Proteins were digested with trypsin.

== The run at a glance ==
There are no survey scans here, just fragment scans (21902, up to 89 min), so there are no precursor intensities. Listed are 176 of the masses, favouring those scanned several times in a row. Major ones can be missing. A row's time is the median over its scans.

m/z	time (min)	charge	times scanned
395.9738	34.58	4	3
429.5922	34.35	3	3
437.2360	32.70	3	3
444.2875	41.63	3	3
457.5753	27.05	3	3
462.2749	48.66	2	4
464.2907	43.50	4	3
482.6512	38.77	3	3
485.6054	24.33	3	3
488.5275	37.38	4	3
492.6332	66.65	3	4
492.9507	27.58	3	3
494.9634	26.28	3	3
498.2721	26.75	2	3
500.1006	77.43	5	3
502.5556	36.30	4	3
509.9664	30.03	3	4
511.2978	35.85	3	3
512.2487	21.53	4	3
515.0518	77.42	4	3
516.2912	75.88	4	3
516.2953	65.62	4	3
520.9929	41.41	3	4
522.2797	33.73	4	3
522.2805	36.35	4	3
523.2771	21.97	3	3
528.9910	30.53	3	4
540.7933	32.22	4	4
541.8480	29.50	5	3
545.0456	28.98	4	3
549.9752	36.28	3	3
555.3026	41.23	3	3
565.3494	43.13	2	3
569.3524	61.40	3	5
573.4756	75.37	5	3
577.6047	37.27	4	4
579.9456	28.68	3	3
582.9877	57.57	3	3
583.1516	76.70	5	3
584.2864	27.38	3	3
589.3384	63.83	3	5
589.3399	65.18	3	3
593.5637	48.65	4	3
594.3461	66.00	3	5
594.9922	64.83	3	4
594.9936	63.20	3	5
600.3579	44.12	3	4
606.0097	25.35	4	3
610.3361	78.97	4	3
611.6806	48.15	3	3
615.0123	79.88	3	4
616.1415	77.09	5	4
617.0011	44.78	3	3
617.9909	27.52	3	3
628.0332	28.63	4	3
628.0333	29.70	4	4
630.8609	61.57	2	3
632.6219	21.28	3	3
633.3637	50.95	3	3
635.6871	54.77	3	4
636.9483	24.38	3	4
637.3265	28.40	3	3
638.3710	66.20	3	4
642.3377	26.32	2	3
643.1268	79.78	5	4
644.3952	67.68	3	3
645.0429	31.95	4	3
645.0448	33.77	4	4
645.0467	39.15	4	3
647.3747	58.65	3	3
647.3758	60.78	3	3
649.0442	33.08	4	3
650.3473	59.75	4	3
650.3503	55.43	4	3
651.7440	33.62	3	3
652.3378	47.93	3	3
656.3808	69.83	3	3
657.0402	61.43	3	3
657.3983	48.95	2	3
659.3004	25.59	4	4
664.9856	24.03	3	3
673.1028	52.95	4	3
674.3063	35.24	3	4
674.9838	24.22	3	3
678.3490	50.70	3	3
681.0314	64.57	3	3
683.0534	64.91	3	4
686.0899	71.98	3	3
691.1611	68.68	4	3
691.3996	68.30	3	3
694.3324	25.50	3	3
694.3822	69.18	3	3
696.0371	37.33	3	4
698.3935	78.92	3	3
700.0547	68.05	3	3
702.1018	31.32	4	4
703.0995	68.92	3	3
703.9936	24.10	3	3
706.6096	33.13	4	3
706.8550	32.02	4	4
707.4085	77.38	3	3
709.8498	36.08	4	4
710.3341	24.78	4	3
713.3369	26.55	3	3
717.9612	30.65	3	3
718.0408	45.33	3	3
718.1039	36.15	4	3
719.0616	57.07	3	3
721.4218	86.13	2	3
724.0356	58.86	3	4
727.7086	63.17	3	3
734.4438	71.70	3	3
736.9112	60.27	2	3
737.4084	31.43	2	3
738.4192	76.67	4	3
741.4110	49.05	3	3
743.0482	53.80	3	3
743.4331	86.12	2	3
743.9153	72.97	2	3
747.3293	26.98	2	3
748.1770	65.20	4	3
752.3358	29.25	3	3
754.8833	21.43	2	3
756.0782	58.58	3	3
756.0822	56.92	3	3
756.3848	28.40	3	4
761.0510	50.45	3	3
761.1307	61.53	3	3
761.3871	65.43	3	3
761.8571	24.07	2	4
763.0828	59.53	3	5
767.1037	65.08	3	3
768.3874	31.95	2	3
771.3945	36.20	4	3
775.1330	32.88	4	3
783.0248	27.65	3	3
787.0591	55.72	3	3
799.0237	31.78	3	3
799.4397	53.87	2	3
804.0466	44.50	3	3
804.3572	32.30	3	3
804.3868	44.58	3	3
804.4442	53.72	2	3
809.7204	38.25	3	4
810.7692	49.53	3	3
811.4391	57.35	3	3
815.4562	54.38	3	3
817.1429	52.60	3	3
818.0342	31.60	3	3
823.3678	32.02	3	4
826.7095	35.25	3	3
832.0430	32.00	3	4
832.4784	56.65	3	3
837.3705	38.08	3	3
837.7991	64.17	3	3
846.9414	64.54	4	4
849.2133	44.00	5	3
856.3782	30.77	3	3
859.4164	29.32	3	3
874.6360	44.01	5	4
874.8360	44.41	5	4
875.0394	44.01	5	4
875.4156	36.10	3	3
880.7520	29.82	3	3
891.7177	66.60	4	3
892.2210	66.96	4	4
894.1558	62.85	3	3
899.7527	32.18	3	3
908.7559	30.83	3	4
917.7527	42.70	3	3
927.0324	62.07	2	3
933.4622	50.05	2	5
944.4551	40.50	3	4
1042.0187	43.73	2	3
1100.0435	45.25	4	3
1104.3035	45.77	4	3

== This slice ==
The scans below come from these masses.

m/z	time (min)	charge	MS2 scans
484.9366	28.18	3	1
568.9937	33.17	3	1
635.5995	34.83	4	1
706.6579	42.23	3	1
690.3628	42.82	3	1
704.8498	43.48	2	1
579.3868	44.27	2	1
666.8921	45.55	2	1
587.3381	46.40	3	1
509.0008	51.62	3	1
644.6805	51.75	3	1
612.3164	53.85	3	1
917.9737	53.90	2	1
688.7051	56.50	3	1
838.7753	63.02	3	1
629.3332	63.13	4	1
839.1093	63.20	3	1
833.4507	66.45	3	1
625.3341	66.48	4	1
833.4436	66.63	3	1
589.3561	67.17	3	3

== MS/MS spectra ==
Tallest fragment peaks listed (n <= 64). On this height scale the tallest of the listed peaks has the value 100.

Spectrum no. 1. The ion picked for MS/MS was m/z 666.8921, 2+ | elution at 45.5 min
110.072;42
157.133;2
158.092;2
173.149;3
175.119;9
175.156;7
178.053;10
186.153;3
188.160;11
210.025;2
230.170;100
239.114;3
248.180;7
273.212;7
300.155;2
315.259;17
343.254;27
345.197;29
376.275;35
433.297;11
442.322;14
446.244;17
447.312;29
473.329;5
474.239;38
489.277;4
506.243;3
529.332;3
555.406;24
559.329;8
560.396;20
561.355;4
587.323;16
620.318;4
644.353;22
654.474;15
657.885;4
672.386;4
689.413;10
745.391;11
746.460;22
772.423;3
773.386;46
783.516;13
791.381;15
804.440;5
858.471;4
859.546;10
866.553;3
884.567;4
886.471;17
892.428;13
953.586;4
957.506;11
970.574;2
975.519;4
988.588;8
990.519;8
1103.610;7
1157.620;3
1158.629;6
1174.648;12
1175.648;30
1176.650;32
Potential peptides:
  (tmt)-DELGEIAK(tmt) | very strong, 99%
Assignments: 376.275 = y1+ | 447.312 = y2+ | 560.396 = y3+ | 746.460 = y5+ | 859.546 = y6+ | 988.588 = y7+ | 345.197 = b1+ | 474.239 = b2+ | 587.323 = b3+ | 773.386 = b5+ | 886.471 = b6+ | 957.506 = b7+ | 970.574 = y7-H2O+ | 446.244 = a2+ | 559.329 = a3+ | 745.391 = a5+ | 858.471 = a6+ | 657.885 = precursor-H2O++ | 300.155 = internal ELG | 230.170 = tag ion
Looks chimeric with: (tmt)-IVLVETSHTGNMGSVAR, 3+, precursor 667.37. Ions: 175.119 = y1+ | 442.322 = b2+ | 489.277 = y5+ | 555.406 = b3+ | 620.318 = y6+ | 654.474 = b4+ | 783.516 = b5+ | 791.381 = y8+ | 884.567 = b6+ | 892.428 = y9+

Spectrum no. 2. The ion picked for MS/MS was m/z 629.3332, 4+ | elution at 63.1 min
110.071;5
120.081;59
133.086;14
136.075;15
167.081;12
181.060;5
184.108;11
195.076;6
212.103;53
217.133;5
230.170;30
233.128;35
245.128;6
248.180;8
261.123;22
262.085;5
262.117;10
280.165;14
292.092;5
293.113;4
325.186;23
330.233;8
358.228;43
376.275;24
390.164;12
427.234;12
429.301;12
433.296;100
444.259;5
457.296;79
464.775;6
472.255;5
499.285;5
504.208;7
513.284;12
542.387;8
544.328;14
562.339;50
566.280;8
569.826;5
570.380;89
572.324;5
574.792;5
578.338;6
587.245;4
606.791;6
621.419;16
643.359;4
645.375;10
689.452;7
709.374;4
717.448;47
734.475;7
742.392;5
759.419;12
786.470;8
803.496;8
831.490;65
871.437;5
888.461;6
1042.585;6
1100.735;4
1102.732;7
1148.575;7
Potential peptides:
  (tmt)-QVIFNPNLFPYENM(ox)EGK(tmt) | very strong, 99%
Assignments: 376.275 = y1+ | 433.296 = y2+ | 562.339 = y3+ | 709.374 = y4+ | 606.791 = y8++ | 358.228 = b1+ | 457.296 = b2+ | 570.380 = b3+ | 717.448 = b4+ | 831.490 = b5+ | 1042.585 = b7+ | 544.328 = y3-H2O+ | 645.375 = y4-CH4SO+ | 759.419 = y5-CH4SO+ | 888.461 = y6-CH4SO+ | 1148.575 = y8-CH4SO+ | 574.792 = y8-CH4SO++ | 330.233 = a1+ | 429.301 = a2+ | 542.387 = a3+ | 689.452 = a4+ | 803.496 = a5+ | 184.108 = internal NP-CO | 212.103 = internal NP | 217.133 = internal FP-CO | 233.128 = internal PY-CO | 245.128 = internal FP | 261.123 = internal PY | 262.085 = internal NM(ox) | 262.117 = internal FN | 293.113 = internal YE | 325.186 = internal PNL | 390.164 = internal PYE | 472.255 = internal IFNP | 504.208 = internal PYEN | 120.081 = imm F | 136.075 = imm Y | 230.170 = tag ion

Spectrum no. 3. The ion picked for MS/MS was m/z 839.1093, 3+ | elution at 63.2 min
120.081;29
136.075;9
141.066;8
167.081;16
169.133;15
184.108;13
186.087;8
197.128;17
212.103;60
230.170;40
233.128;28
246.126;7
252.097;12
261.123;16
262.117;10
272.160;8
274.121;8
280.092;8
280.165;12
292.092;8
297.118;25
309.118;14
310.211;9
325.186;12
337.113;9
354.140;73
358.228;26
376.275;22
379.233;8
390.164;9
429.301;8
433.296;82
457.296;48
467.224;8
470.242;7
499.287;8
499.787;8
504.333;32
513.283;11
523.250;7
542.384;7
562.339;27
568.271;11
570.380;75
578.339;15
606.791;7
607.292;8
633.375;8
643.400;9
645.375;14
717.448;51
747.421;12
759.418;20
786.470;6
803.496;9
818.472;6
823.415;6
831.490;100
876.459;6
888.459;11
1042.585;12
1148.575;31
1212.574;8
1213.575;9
Potential peptides:
  (tmt)-QVIFNPNLFPYENM(ox)EGK(tmt) picked at isotope +1 | very strong, 99%
Assignments: 376.275 = y1+ | 433.296 = y2+ | 562.339 = y3+ | 823.415 = y5+ | 1212.574 = y8+ | 606.791 = y8++ | 358.228 = b1+ | 457.296 = b2+ | 570.380 = b3+ | 717.448 = b4+ | 831.490 = b5+ | 1042.585 = b7+ | 645.375 = y4-CH4SO+ | 759.418 = y5-CH4SO+ | 888.459 = y6-CH4SO+ | 1148.575 = y8-CH4SO+ | 429.301 = a2+ | 542.384 = a3+ | 803.496 = a5+ | 184.108 = internal NP-CO | 212.103 = internal NP | 233.128 = internal PY-CO | 261.123 = internal PY | 262.117 = internal FN | 325.186 = internal PNL | 390.164 = internal PYE | 120.081 = imm F | 136.075 = imm Y | 230.170 = tag ion | 607.292 = y8++ isotope | 1213.575 = y8+ isotope

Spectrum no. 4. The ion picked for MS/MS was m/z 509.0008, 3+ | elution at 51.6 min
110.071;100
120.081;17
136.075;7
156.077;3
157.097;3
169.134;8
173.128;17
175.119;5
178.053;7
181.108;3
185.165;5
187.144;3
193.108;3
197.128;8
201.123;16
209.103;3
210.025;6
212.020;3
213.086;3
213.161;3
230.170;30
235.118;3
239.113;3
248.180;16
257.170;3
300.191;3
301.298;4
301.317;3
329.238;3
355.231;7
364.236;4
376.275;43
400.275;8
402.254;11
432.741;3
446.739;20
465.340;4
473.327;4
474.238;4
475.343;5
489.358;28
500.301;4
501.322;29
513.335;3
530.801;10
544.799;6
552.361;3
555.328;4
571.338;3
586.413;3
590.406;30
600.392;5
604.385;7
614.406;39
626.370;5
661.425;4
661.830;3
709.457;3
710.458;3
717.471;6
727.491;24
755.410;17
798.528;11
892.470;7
Potential peptides:
  (tmt)-ATVILAHTIK(tmt) | very strong, 99%
Assignments: 376.275 = y1+ | 489.358 = y2+ | 590.406 = y3+ | 364.236 = y4++ | 402.254 = b2+ | 501.322 = b3+ | 614.406 = b4+ | 727.491 = b5+ | 798.528 = b6+ | 709.457 = y4-H2O+ | 355.231 = y4-H2O++ | 604.385 = y9-NH3++ | 473.327 = a3+ | 586.413 = a4+ | 173.128 = internal TV-CO | 181.108 = internal AH-CO | 185.165 = internal VI-CO | 201.123 = internal TV | 209.103 = internal AH | 213.161 = internal VI | 239.113 = internal HT | 110.071 = imm H | 230.170 = tag ion

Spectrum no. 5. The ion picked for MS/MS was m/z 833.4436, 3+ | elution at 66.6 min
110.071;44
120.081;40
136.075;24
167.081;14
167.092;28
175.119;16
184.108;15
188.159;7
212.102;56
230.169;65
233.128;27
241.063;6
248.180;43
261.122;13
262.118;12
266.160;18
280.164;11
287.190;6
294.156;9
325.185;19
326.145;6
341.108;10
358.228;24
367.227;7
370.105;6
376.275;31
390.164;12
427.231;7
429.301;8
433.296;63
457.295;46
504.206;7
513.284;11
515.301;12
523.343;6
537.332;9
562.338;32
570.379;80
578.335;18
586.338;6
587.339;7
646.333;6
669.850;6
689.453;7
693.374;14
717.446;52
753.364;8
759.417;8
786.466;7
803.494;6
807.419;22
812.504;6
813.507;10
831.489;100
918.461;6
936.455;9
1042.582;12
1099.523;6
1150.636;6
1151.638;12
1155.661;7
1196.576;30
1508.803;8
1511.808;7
Relative to scan 2, this peptide measures about 15.99 Da lighter. Shared peaks include scan 2's b2+, b3+, b4+, b5+, b7+, y1+, y2+ and y3+. Moved by the same mass: scan 2's y4+ to 693.374.
Potential peptides:
  (tmt)-QVIFNPNLFPYENMEGK(tmt) | very strong, 99%
Assignments: 376.275 = y1+ | 433.296 = y2+ | 562.338 = y3+ | 693.374 = y4+ | 807.419 = y5+ | 936.455 = y6+ | 1099.523 = y7+ | 1196.576 = y8+ | 358.228 = b1+ | 457.295 = b2+ | 570.379 = b3+ | 717.446 = b4+ | 831.489 = b5+ | 1042.582 = b7+ | 1155.661 = b8+ | 429.301 = a2+ | 689.453 = a4+ | 803.494 = a5+ | 184.108 = internal NP-CO | 212.102 = internal NP | 233.128 = internal PY-CO | 261.122 = internal PY | 262.118 = internal FN | 325.185 = internal PNL | 326.145 = internal NPN | 390.164 = internal PYE | 504.206 = internal PYEN | 120.081 = imm F | 136.075 = imm Y | 230.169 = tag ion

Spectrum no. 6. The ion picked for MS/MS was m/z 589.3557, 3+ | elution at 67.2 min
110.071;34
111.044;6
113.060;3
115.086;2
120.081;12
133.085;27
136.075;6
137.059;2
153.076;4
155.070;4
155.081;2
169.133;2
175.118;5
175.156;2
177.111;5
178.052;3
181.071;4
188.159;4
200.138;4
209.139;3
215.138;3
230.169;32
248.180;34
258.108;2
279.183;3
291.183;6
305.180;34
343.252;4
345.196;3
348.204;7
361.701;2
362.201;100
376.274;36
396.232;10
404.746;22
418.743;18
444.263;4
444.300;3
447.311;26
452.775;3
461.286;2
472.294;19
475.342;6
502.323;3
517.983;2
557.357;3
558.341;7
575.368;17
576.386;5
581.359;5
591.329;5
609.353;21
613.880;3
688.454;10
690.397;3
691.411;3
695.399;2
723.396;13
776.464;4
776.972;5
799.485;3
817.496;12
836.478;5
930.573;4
Potential peptides:
  (tmt)-LEHNIIELQAK(tmt) | very strong, 99%
Assignments: 376.274 = y1+ | 447.311 = y2+ | 575.368 = y3+ | 688.454 = y4+ | 817.496 = y5+ | 930.573 = y6+ | 343.252 = b1+ | 472.294 = b2+ | 609.353 = b3+ | 305.180 = b3++ | 723.396 = b4+ | 362.201 = b4++ | 836.478 = b5+ | 418.743 = b5++ | 557.357 = y3-H2O+ | 558.341 = y3-NH3+ | 799.485 = y5-H2O+ | 444.300 = a2+ | 581.359 = a3+ | 695.399 = a4+ | 110.071 = imm H | 230.169 = tag ion

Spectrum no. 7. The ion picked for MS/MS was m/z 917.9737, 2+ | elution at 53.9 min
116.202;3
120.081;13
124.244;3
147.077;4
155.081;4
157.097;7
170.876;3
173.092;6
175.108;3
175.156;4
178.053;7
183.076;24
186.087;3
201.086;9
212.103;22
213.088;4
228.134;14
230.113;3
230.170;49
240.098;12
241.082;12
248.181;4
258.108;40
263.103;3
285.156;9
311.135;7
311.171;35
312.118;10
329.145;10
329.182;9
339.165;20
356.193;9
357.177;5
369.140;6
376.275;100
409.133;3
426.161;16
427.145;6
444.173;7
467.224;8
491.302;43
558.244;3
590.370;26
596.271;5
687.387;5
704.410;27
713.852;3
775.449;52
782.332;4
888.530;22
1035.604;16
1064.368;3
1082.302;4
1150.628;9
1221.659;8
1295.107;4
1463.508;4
Potential peptides:
  EAGVQEADFLANVDK(tmt) | very strong, 99%
Assignments: 376.275 = y1+ | 491.302 = y2+ | 590.370 = y3+ | 704.410 = y4+ | 775.449 = y5+ | 888.530 = y6+ | 1035.604 = y7+ | 1150.628 = y8+ | 1221.659 = y9+ | 201.086 = b2+ | 258.108 = b3+ | 357.177 = b4+ | 687.387 = y4-NH3+ | 183.076 = b2-H2O+ | 240.098 = b3-H2O+ | 339.165 = b4-H2O+ | 467.224 = b5-H2O+ | 596.271 = b6-H2O+ | 782.332 = b8-H2O+ | 173.092 = a2+ | 230.113 = a3+ | 329.182 = a4+ | 157.097 = internal GV | 186.087 = internal AN | 228.134 = internal VQ | 263.103 = internal DF | 285.156 = internal GVQ | 311.135 = internal QEA-H2O | 329.145 = internal QEA | 356.193 = internal AGVQ | 444.173 = internal QEAD | 120.081 = imm F | 230.170 = tag ion

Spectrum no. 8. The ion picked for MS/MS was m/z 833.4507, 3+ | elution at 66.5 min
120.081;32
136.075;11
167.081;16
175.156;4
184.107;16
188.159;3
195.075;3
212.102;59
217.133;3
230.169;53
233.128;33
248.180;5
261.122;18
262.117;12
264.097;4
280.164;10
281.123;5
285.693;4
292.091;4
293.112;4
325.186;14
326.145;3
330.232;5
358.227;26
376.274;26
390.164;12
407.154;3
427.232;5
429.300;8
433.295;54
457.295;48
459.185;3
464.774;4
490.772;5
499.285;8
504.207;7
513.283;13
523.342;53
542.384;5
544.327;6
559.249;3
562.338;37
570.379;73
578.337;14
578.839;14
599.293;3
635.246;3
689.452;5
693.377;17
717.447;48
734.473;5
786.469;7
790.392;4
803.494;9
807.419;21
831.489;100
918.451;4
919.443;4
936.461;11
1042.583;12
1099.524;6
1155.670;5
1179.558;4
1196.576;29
Same precursor as scan 5 and at about the same time. Shared peaks include scan 5's y1+, y2+, y3+, y4+, y5+, y6+, y7+ and y8+.
Potential peptides:
  (tmt)-QVIFNPNLFPYENMEGK(tmt) | strong, 90%
Assignments: 376.274 = y1+ | 433.295 = y2+ | 562.338 = y3+ | 693.377 = y4+ | 807.419 = y5+ | 936.461 = y6+ | 1099.524 = y7+ | 1196.576 = y8+ | 358.227 = b1+ | 457.295 = b2+ | 570.379 = b3+ | 717.447 = b4+ | 831.489 = b5+ | 1042.583 = b7+ | 1155.670 = b8+ | 544.327 = y3-H2O+ | 790.392 = y5-NH3+ | 918.451 = y6-H2O+ | 919.443 = y6-NH3+ | 1179.558 = y8-NH3+ | 330.232 = a1+ | 429.300 = a2+ | 542.384 = a3+ | 689.452 = a4+ | 803.494 = a5+ | 184.107 = internal NP-CO | 212.102 = internal NP | 233.128 = internal PY-CO | 261.122 = internal PY | 262.117 = internal FN | 293.112 = internal YE | 325.186 = internal PNL | 326.145 = internal NPN | 390.164 = internal PYE | 407.154 = internal YEN | 504.207 = internal PYEN | 635.246 = internal PYENM | 120.081 = imm F | 136.075 = imm Y | 230.169 = tag ion

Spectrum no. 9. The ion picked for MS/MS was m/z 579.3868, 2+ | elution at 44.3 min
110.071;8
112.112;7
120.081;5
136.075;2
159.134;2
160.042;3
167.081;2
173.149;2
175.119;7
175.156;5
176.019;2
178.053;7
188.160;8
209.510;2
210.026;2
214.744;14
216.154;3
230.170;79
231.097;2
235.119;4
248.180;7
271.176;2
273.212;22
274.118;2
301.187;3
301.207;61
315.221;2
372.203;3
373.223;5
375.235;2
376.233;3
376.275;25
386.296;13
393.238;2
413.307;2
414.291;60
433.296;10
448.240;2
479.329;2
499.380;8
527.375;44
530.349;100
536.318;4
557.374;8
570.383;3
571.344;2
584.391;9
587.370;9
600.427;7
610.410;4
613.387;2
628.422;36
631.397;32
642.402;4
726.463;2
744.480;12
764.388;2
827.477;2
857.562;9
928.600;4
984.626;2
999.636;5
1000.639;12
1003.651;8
Potential peptides:
  (tmt)-ALLTPGK(tmt) | very strong, 99%
Assignments: 376.275 = y1+ | 433.296 = y2+ | 530.349 = y3+ | 631.397 = y4+ | 744.480 = y5+ | 857.562 = y6+ | 301.207 = b1+ | 414.291 = b2+ | 527.375 = b3+ | 628.422 = b4+ | 613.387 = y4-H2O+ | 726.463 = y5-H2O+ | 610.410 = b4-H2O+ | 273.212 = a1+ | 386.296 = a2+ | 499.380 = a3+ | 600.427 = a4+ | 570.383 = precursor-H2O++ | 230.170 = tag ion

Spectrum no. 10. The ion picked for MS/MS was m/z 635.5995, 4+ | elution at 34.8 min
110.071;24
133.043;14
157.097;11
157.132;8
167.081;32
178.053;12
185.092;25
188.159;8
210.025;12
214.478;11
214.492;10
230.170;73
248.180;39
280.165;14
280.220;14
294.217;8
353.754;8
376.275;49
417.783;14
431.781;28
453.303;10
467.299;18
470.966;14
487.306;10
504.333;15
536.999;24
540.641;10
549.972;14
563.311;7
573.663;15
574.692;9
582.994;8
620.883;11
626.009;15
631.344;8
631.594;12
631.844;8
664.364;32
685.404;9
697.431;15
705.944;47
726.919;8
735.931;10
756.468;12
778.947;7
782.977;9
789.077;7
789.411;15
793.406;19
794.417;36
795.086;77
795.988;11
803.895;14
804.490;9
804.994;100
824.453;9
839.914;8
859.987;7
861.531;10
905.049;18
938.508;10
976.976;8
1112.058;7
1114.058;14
Potential peptides:
  (tmt)-K(tmt)FQAPARETC(cam)VEC(cam)QK(tmt) | very strong, 99%
Assignments: 376.275 = y1+ | 504.333 = y2+ | 664.364 = y3+ | 793.406 = y4+ | 803.895 = y11++ | 976.976 = y14++ | 294.217 = b1++ | 431.781 = b3++ | 467.299 = b4++ | 824.453 = b10++ | 549.972 = b10+++ | 582.994 = b11+++ | 938.508 = b12++ | 626.009 = b12+++ | 487.306 = y2-NH3+ | 620.883 = b7-NH3++ | 685.404 = b8-NH3++ | 735.931 = b9-NH3++ | 631.344 = precursor-NH3++++ | 133.043 = imm C(cam) | 230.170 = tag ion | 631.594 = precursor-NH3++++ isotope | 631.844 = precursor-NH3++++ 2nd isotope

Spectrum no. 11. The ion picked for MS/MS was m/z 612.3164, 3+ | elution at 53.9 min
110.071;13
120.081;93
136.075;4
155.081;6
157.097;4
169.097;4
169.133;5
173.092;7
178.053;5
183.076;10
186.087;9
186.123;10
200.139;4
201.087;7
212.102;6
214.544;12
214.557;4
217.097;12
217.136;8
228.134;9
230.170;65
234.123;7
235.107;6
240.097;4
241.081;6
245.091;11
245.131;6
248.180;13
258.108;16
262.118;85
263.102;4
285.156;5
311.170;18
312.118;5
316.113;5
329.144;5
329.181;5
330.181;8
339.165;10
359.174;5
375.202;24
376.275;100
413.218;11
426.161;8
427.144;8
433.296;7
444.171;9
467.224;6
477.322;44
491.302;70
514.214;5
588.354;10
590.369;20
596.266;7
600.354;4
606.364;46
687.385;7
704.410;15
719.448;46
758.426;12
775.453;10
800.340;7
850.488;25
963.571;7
The same neutral mass as scan 7, in a different charge state and at about the same time. Shared peaks include scan 7's b2+, b3+, y1+, y2+, y3+, y4+ and y5+.
Potential peptides:
  EAGVQEADFLANVDK(tmt) | very strong, 99%
Assignments: 376.275 = y1+ | 491.302 = y2+ | 590.369 = y3+ | 704.410 = y4+ | 775.453 = y5+ | 201.087 = b2+ | 258.108 = b3+ | 800.340 = b8+ | 687.385 = y4-NH3+ | 758.426 = y5-NH3+ | 183.076 = b2-H2O+ | 240.097 = b3-H2O+ | 339.165 = b4-H2O+ | 467.224 = b5-H2O+ | 596.266 = b6-H2O+ | 173.092 = a2+ | 228.134 = internal AGV | 285.156 = internal GVQ | 316.113 = internal EAD | 329.144 = internal QEA | 444.171 = internal QEAD | 120.081 = imm F | 230.170 = tag ion

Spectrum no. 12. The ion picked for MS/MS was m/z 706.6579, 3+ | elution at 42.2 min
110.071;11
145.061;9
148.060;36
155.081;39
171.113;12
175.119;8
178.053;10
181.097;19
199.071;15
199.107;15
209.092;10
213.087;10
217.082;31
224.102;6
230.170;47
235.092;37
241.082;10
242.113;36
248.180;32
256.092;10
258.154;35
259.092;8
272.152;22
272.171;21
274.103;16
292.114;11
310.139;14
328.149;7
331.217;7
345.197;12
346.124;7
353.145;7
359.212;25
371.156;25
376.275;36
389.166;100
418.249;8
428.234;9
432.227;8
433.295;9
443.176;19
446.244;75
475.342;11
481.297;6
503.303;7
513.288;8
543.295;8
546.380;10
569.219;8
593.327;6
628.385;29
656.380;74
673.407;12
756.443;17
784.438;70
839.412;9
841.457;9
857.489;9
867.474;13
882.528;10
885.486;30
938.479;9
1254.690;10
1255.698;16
Potential peptides:
  (tmt)-ESPLQTPTEDGSEEPGSE | very strong, 99%
Assignments: 148.060 = y1+ | 235.092 = y2+ | 292.114 = y3+ | 389.166 = y4+ | 359.212 = b1+ | 446.244 = b2+ | 543.295 = b3+ | 656.380 = b4+ | 784.438 = b5+ | 885.486 = b6+ | 217.082 = y2-H2O+ | 274.103 = y3-H2O+ | 371.156 = y4-H2O+ | 428.234 = b2-H2O+ | 867.474 = b6-H2O+ | 331.217 = a1+ | 418.249 = a2+ | 628.385 = a4+ | 756.443 = a5+ | 857.489 = a6+ | 145.061 = internal GS | 155.081 = internal PG | 171.113 = internal TP-CO | 181.097 = internal TP-H2O | 199.107 = internal TP | 224.102 = internal PGS-H2O | 241.082 = internal EE-H2O | 242.113 = internal PGS | 259.092 = internal EE | 310.139 = internal PTE-H2O | 328.149 = internal PTE | 346.124 = internal TED | 443.176 = internal PTED | 230.170 = tag ion

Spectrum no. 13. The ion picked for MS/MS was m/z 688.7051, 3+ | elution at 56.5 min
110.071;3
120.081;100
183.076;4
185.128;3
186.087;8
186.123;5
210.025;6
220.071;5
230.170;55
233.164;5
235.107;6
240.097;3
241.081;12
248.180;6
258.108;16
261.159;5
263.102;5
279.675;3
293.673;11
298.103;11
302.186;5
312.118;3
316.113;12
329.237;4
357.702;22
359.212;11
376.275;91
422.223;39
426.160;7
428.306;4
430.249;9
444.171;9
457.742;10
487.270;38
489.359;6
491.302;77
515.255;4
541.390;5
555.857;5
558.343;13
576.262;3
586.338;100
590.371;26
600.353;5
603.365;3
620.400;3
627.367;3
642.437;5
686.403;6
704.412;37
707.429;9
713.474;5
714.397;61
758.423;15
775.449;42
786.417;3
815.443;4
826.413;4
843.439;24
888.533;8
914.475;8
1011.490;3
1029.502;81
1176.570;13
Relative to scan 7, this peptide measures about 229.16 Da heavier. The peaks in common include that scan's y1+, y2+, y3+, y4+, y5+ and y6+. Moved by the same mass: that scan's b2+ to 430.249, b3+ to 487.270, b4+ to 586.338.
Potential peptides:
  (tmt)-EAGVQEADFLANVDK(tmt) | very strong, 99%
Assignments: 376.275 = y1+ | 491.302 = y2+ | 590.371 = y3+ | 704.412 = y4+ | 775.449 = y5+ | 888.533 = y6+ | 359.212 = b1+ | 430.249 = b2+ | 487.270 = b3+ | 586.338 = b4+ | 714.397 = b5+ | 843.439 = b6+ | 914.475 = b7+ | 1029.502 = b8+ | 1176.570 = b9+ | 686.403 = y4-H2O+ | 758.423 = y5-NH3+ | 826.413 = b6-NH3+ | 1011.490 = b8-H2O+ | 558.343 = a4+ | 815.443 = a6+ | 185.128 = internal LA | 186.087 = internal AN | 233.164 = internal FL-CO | 235.107 = internal DF-CO | 240.097 = internal QE-H2O | 258.108 = internal QE | 261.159 = internal FL | 263.102 = internal DF | 298.103 = internal EAD-H2O | 316.113 = internal EAD | 444.171 = internal QEAD | 120.081 = imm F | 230.170 = tag ion

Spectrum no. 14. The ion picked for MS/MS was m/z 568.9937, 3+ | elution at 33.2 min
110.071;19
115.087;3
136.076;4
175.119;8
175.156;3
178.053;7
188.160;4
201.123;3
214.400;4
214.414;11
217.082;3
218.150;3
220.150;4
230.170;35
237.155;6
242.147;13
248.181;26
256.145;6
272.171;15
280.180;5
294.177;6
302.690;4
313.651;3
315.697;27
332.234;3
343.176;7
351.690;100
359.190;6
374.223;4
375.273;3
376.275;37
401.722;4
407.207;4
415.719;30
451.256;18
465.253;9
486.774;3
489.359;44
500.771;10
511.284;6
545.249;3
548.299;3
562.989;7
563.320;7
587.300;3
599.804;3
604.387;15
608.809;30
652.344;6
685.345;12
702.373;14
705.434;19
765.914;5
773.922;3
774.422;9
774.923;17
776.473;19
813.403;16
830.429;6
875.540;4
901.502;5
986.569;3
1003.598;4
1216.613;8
Potential peptides:
  (tmt)-SRNDQVATDLK(tmt) | very strong, 99%
Assignments: 376.275 = y1+ | 489.359 = y2+ | 604.387 = y3+ | 705.434 = y4+ | 776.473 = y5+ | 875.540 = y6+ | 1003.598 = y7+ | 237.155 = b2++ | 294.177 = b3++ | 702.373 = b4+ | 351.690 = b4++ | 830.429 = b5+ | 415.719 = b5++ | 465.253 = b6++ | 500.771 = b7++ | 1216.613 = b9+ | 608.809 = b9++ | 986.569 = y7-NH3+ | 685.345 = b4-NH3+ | 343.176 = b4-NH3++ | 813.403 = b5-NH3+ | 407.207 = b5-NH3++ | 599.804 = b9-H2O++ | 562.989 = precursor-H2O+++ | 563.320 = precursor-NH3+++ | 217.082 = internal TD | 230.170 = tag ion

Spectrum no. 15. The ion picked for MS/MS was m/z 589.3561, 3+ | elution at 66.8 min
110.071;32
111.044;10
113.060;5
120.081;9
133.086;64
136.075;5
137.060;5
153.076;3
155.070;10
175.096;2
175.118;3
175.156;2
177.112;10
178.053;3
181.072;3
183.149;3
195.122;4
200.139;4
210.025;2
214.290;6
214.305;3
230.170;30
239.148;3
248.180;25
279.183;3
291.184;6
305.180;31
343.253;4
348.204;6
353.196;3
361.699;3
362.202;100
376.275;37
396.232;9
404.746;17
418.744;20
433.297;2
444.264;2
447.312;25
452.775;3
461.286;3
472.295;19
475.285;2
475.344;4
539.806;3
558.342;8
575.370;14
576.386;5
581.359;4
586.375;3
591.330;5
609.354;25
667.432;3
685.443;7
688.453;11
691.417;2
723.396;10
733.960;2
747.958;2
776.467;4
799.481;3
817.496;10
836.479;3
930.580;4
The same precursor as scan 6 and at about the same time. Shared peaks include that scan's b5+, b5++, y1+, y2+, y3+, y4+, y5+ and y6+.
Potential peptides:
  (tmt)-LEHNIIELQAK(tmt) | very strong, 99%
Assignments: 376.275 = y1+ | 447.312 = y2+ | 575.370 = y3+ | 688.453 = y4+ | 817.496 = y5+ | 930.580 = y6+ | 343.253 = b1+ | 472.295 = b2+ | 609.354 = b3+ | 305.180 = b3++ | 723.396 = b4+ | 362.202 = b4++ | 836.479 = b5+ | 418.744 = b5++ | 475.285 = b6++ | 539.806 = b7++ | 558.342 = y3-NH3+ | 799.481 = y5-H2O+ | 353.196 = b4-H2O++ | 581.359 = a3+ | 110.071 = imm H | 230.170 = tag ion

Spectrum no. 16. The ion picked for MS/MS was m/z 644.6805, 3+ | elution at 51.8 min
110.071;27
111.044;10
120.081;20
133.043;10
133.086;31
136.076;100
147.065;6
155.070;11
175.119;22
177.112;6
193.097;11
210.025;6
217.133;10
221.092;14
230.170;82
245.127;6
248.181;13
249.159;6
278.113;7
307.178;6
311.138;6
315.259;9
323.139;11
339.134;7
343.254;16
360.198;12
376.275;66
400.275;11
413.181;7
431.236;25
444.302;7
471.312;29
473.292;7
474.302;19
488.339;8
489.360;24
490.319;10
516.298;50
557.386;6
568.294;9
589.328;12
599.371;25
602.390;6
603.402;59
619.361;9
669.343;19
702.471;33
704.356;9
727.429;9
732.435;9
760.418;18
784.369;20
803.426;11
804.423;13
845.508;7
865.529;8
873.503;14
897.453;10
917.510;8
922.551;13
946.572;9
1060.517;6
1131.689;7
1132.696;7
Potential peptides:
  (tmt)-LGAQQC(cam)QLVDDSLVR picked at isotope +1 | very strong, 99%
Assignments: 175.119 = y1+ | 474.302 = y4+ | 589.328 = y5+ | 704.356 = y6+ | 803.426 = y7+ | 343.254 = b1+ | 400.275 = b2+ | 471.312 = b3+ | 599.371 = b4+ | 727.429 = b5+ | 315.259 = a1+ | 133.043 = imm C(cam) | 230.170 = tag ion | 804.423 = y7+ isotope

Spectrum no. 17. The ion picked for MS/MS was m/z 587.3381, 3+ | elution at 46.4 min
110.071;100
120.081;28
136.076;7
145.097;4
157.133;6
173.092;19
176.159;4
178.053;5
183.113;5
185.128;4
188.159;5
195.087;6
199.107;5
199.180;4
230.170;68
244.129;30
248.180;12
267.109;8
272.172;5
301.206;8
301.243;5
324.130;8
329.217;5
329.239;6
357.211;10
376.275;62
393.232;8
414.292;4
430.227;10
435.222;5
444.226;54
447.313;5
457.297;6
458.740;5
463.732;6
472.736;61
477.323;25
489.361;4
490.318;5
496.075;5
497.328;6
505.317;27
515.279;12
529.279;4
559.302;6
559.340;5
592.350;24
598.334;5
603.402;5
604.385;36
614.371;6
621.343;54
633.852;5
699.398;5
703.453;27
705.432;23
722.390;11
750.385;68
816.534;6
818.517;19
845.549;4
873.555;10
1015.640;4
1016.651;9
Potential peptides:
  (tmt)-YLDEHGIVVEK(tmt) | very strong, 99%
Assignments: 376.275 = y1+ | 505.317 = y2+ | 604.385 = y3+ | 703.453 = y4+ | 816.534 = y5+ | 873.555 = y6+ | 393.232 = b1+ | 621.343 = b3+ | 750.385 = b4+ | 444.226 = b5++ | 472.736 = b6++ | 529.279 = b7++ | 435.222 = b5-H2O++ | 463.732 = b6-H2O++ | 722.390 = a4+ | 195.087 = internal HG | 267.109 = internal EH | 324.130 = internal EHG | 110.071 = imm H | 136.076 = imm Y | 230.170 = tag ion

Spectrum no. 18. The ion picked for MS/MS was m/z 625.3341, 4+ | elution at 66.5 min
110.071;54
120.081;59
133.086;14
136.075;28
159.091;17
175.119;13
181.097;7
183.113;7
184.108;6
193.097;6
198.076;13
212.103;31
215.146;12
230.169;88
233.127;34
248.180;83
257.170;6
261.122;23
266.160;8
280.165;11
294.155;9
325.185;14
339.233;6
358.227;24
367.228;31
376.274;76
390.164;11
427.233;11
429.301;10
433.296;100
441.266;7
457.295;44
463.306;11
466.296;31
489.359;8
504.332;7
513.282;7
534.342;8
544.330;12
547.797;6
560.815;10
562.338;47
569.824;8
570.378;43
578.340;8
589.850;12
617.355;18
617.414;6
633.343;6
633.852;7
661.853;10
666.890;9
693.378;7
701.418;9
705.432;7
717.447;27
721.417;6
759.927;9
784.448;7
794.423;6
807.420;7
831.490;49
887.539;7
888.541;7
The same neutral mass as scan 5, at another charge and at about the same time. Shared peaks include scan 5's b3+, b4+, b5+, y1+, y2+, y3+, y4+ and y5+.
Potential peptides:
  (tmt)-QVIFNPNLFPYENMEGK(tmt) | very strong, 99%
Assignments: 376.274 = y1+ | 433.296 = y2+ | 562.338 = y3+ | 693.378 = y4+ | 807.420 = y5+ | 358.227 = b1+ | 457.295 = b2+ | 570.378 = b3+ | 717.447 = b4+ | 831.490 = b5+ | 544.330 = y3-H2O+ | 429.301 = a2+ | 184.108 = internal NP-CO | 212.103 = internal NP | 233.127 = internal PY-CO | 261.122 = internal PY | 325.185 = internal PNL | 390.164 = internal PYE | 120.081 = imm F | 136.075 = imm Y | 230.169 = tag ion

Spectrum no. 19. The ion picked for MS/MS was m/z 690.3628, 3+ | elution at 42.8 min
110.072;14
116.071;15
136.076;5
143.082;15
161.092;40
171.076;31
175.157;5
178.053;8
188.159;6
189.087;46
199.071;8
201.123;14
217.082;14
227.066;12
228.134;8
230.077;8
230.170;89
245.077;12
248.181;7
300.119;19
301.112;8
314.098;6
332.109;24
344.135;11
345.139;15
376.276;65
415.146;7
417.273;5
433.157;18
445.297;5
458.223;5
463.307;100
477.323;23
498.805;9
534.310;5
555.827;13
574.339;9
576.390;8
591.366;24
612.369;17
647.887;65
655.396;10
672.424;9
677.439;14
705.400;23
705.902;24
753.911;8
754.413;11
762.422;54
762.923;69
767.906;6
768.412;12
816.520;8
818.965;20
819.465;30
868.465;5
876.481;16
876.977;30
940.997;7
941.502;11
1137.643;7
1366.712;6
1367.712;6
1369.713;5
Potential peptides:
  TSEDINDALNYRTVTK(tmt) | very strong, 99%
Assignments: 376.276 = y1+ | 477.323 = y2+ | 576.390 = y3+ | 677.439 = y4+ | 417.273 = y5++ | 498.805 = y6++ | 555.827 = y7++ | 612.369 = y8++ | 647.887 = y9++ | 705.400 = y10++ | 762.422 = y11++ | 818.965 = y12++ | 876.481 = y13++ | 940.997 = y14++ | 189.087 = b2+ | 433.157 = b4+ | 816.520 = y5-NH3+ | 753.911 = y11-NH3++ | 171.076 = b2-H2O+ | 300.119 = b3-H2O+ | 415.146 = b4-H2O+ | 161.092 = a2+ | 199.071 = internal SE-H2O | 201.123 = internal TV | 217.082 = internal SE | 227.066 = internal ED-H2O | 228.134 = internal IN | 230.077 = internal ND | 245.077 = internal ED | 301.112 = internal NDA | 314.098 = internal SED-H2O | 332.109 = internal SED | 136.076 = imm Y | 230.170 = tag ion | 705.902 = y10++ isotope | 754.413 = y11-NH3++ isotope | 762.923 = y11++ isotope | 819.465 = y12++ isotope | 876.977 = y13++ isotope | 941.502 = y14++ isotope

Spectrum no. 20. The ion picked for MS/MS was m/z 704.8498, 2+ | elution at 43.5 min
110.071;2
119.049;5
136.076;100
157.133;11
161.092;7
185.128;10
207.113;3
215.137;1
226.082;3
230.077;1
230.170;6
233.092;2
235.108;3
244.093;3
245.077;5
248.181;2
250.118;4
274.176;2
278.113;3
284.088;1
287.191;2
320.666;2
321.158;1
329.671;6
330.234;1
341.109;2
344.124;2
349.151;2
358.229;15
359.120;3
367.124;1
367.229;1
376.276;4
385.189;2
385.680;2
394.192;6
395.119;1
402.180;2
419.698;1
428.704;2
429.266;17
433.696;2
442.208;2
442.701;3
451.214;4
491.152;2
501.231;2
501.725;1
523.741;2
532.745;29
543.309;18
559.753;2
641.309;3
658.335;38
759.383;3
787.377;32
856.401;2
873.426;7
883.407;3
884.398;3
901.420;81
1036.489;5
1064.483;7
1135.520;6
Potential peptides: unknown

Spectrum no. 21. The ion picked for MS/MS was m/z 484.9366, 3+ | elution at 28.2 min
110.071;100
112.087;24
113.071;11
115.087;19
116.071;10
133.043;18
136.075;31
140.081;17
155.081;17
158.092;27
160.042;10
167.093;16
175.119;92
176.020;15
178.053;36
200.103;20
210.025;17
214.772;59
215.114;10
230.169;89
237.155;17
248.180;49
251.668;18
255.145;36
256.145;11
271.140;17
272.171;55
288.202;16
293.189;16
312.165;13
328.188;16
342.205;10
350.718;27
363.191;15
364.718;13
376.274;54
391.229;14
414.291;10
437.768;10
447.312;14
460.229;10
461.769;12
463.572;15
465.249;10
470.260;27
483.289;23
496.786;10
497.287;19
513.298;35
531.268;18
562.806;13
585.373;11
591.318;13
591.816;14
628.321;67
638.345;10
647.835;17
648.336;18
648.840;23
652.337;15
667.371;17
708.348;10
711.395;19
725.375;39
Potential peptides:
  (tmt)-SRGPTPPAMGPR | very strong, 99%
Assignments: 175.119 = y1+ | 272.171 = y2+ | 460.229 = y4+ | 531.268 = y5+ | 628.321 = y6+ | 725.375 = y7+ | 363.191 = y7++ | 237.155 = b2++ | 364.718 = b5++ | 461.769 = b7++ | 497.287 = b8++ | 562.806 = b9++ | 591.318 = b10++ | 158.092 = y1-NH3+ | 255.145 = y2-NH3+ | 312.165 = y3-NH3+ | 708.348 = y7-NH3+ | 513.298 = b3-NH3+ | 711.395 = b5-NH3+ | 112.087 = imm R-NH3 | 230.169 = tag ion | 591.816 = b10++ isotope

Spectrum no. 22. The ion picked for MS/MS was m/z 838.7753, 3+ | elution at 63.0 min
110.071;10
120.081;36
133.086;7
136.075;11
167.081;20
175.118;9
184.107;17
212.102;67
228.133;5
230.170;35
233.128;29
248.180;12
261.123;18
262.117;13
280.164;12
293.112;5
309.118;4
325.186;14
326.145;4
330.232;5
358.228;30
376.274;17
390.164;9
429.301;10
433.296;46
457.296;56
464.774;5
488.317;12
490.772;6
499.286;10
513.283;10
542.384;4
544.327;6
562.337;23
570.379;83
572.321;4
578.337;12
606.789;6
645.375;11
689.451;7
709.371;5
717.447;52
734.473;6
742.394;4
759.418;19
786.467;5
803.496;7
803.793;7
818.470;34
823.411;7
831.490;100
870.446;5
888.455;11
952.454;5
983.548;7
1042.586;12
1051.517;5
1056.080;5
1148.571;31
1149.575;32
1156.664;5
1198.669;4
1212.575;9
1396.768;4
The same neutral mass as scan 2, in a different charge state and at about the same time. Recurring here: scan 2's b4+, b5+, b7+, y1+, y2+, y3+, y4+ and y8++.
Potential peptides:
  (tmt)-QVIFNPNLFPYENM(ox)EGK(tmt) | very strong, 99%
Assignments: 376.274 = y1+ | 433.296 = y2+ | 562.337 = y3+ | 709.371 = y4+ | 823.411 = y5+ | 952.454 = y6+ | 1212.575 = y8+ | 606.789 = y8++ | 358.228 = b1+ | 457.296 = b2+ | 570.379 = b3+ | 717.447 = b4+ | 831.490 = b5+ | 1042.586 = b7+ | 544.327 = y3-H2O+ | 645.375 = y4-CH4SO+ | 759.418 = y5-CH4SO+ | 888.455 = y6-CH4SO+ | 1051.517 = y7-CH4SO+ | 1148.571 = y8-CH4SO+ | 330.232 = a1+ | 429.301 = a2+ | 542.384 = a3+ | 689.451 = a4+ | 803.496 = a5+ | 184.107 = internal NP-CO | 212.102 = internal NP | 228.133 = internal NL | 233.128 = internal PY-CO | 261.123 = internal PY | 262.117 = internal FN | 293.112 = internal YE | 325.186 = internal PNL | 326.145 = internal NPN | 390.164 = internal PYE | 120.081 = imm F | 136.075 = imm Y | 230.170 = tag ion | 1149.575 = y8-CH4SO+ isotope

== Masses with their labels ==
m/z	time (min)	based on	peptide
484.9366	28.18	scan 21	(tmt)-SRGPTPPAMGPR
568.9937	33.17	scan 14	(tmt)-SRNDQVATDLK(tmt)
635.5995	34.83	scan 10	(tmt)-K(tmt)FQAPARETC(cam)VEC(cam)QK(tmt)
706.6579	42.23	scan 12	(tmt)-ESPLQTPTEDGSEEPGSE
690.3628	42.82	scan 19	TSEDINDALNYRTVTK(tmt)
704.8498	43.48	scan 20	unknown
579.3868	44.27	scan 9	(tmt)-ALLTPGK(tmt)
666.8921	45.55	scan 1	(tmt)-DELGEIAK(tmt)
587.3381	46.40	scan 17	(tmt)-YLDEHGIVVEK(tmt)
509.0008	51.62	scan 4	(tmt)-ATVILAHTIK(tmt)
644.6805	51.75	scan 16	(tmt)-LGAQQC(cam)QLVDDSLVR picked at isotope +1
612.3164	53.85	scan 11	EAGVQEADFLANVDK(tmt)
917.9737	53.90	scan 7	EAGVQEADFLANVDK(tmt)
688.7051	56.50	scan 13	(tmt)-EAGVQEADFLANVDK(tmt)
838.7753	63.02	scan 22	(tmt)-QVIFNPNLFPYENM(ox)EGK(tmt)
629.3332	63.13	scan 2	(tmt)-QVIFNPNLFPYENM(ox)EGK(tmt)
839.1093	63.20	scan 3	(tmt)-QVIFNPNLFPYENM(ox)EGK(tmt) picked at isotope +1
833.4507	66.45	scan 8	(tmt)-QVIFNPNLFPYENMEGK(tmt)
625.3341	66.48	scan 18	(tmt)-QVIFNPNLFPYENMEGK(tmt)
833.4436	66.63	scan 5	(tmt)-QVIFNPNLFPYENMEGK(tmt)
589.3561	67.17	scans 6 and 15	(tmt)-LEHNIIELQAK(tmt)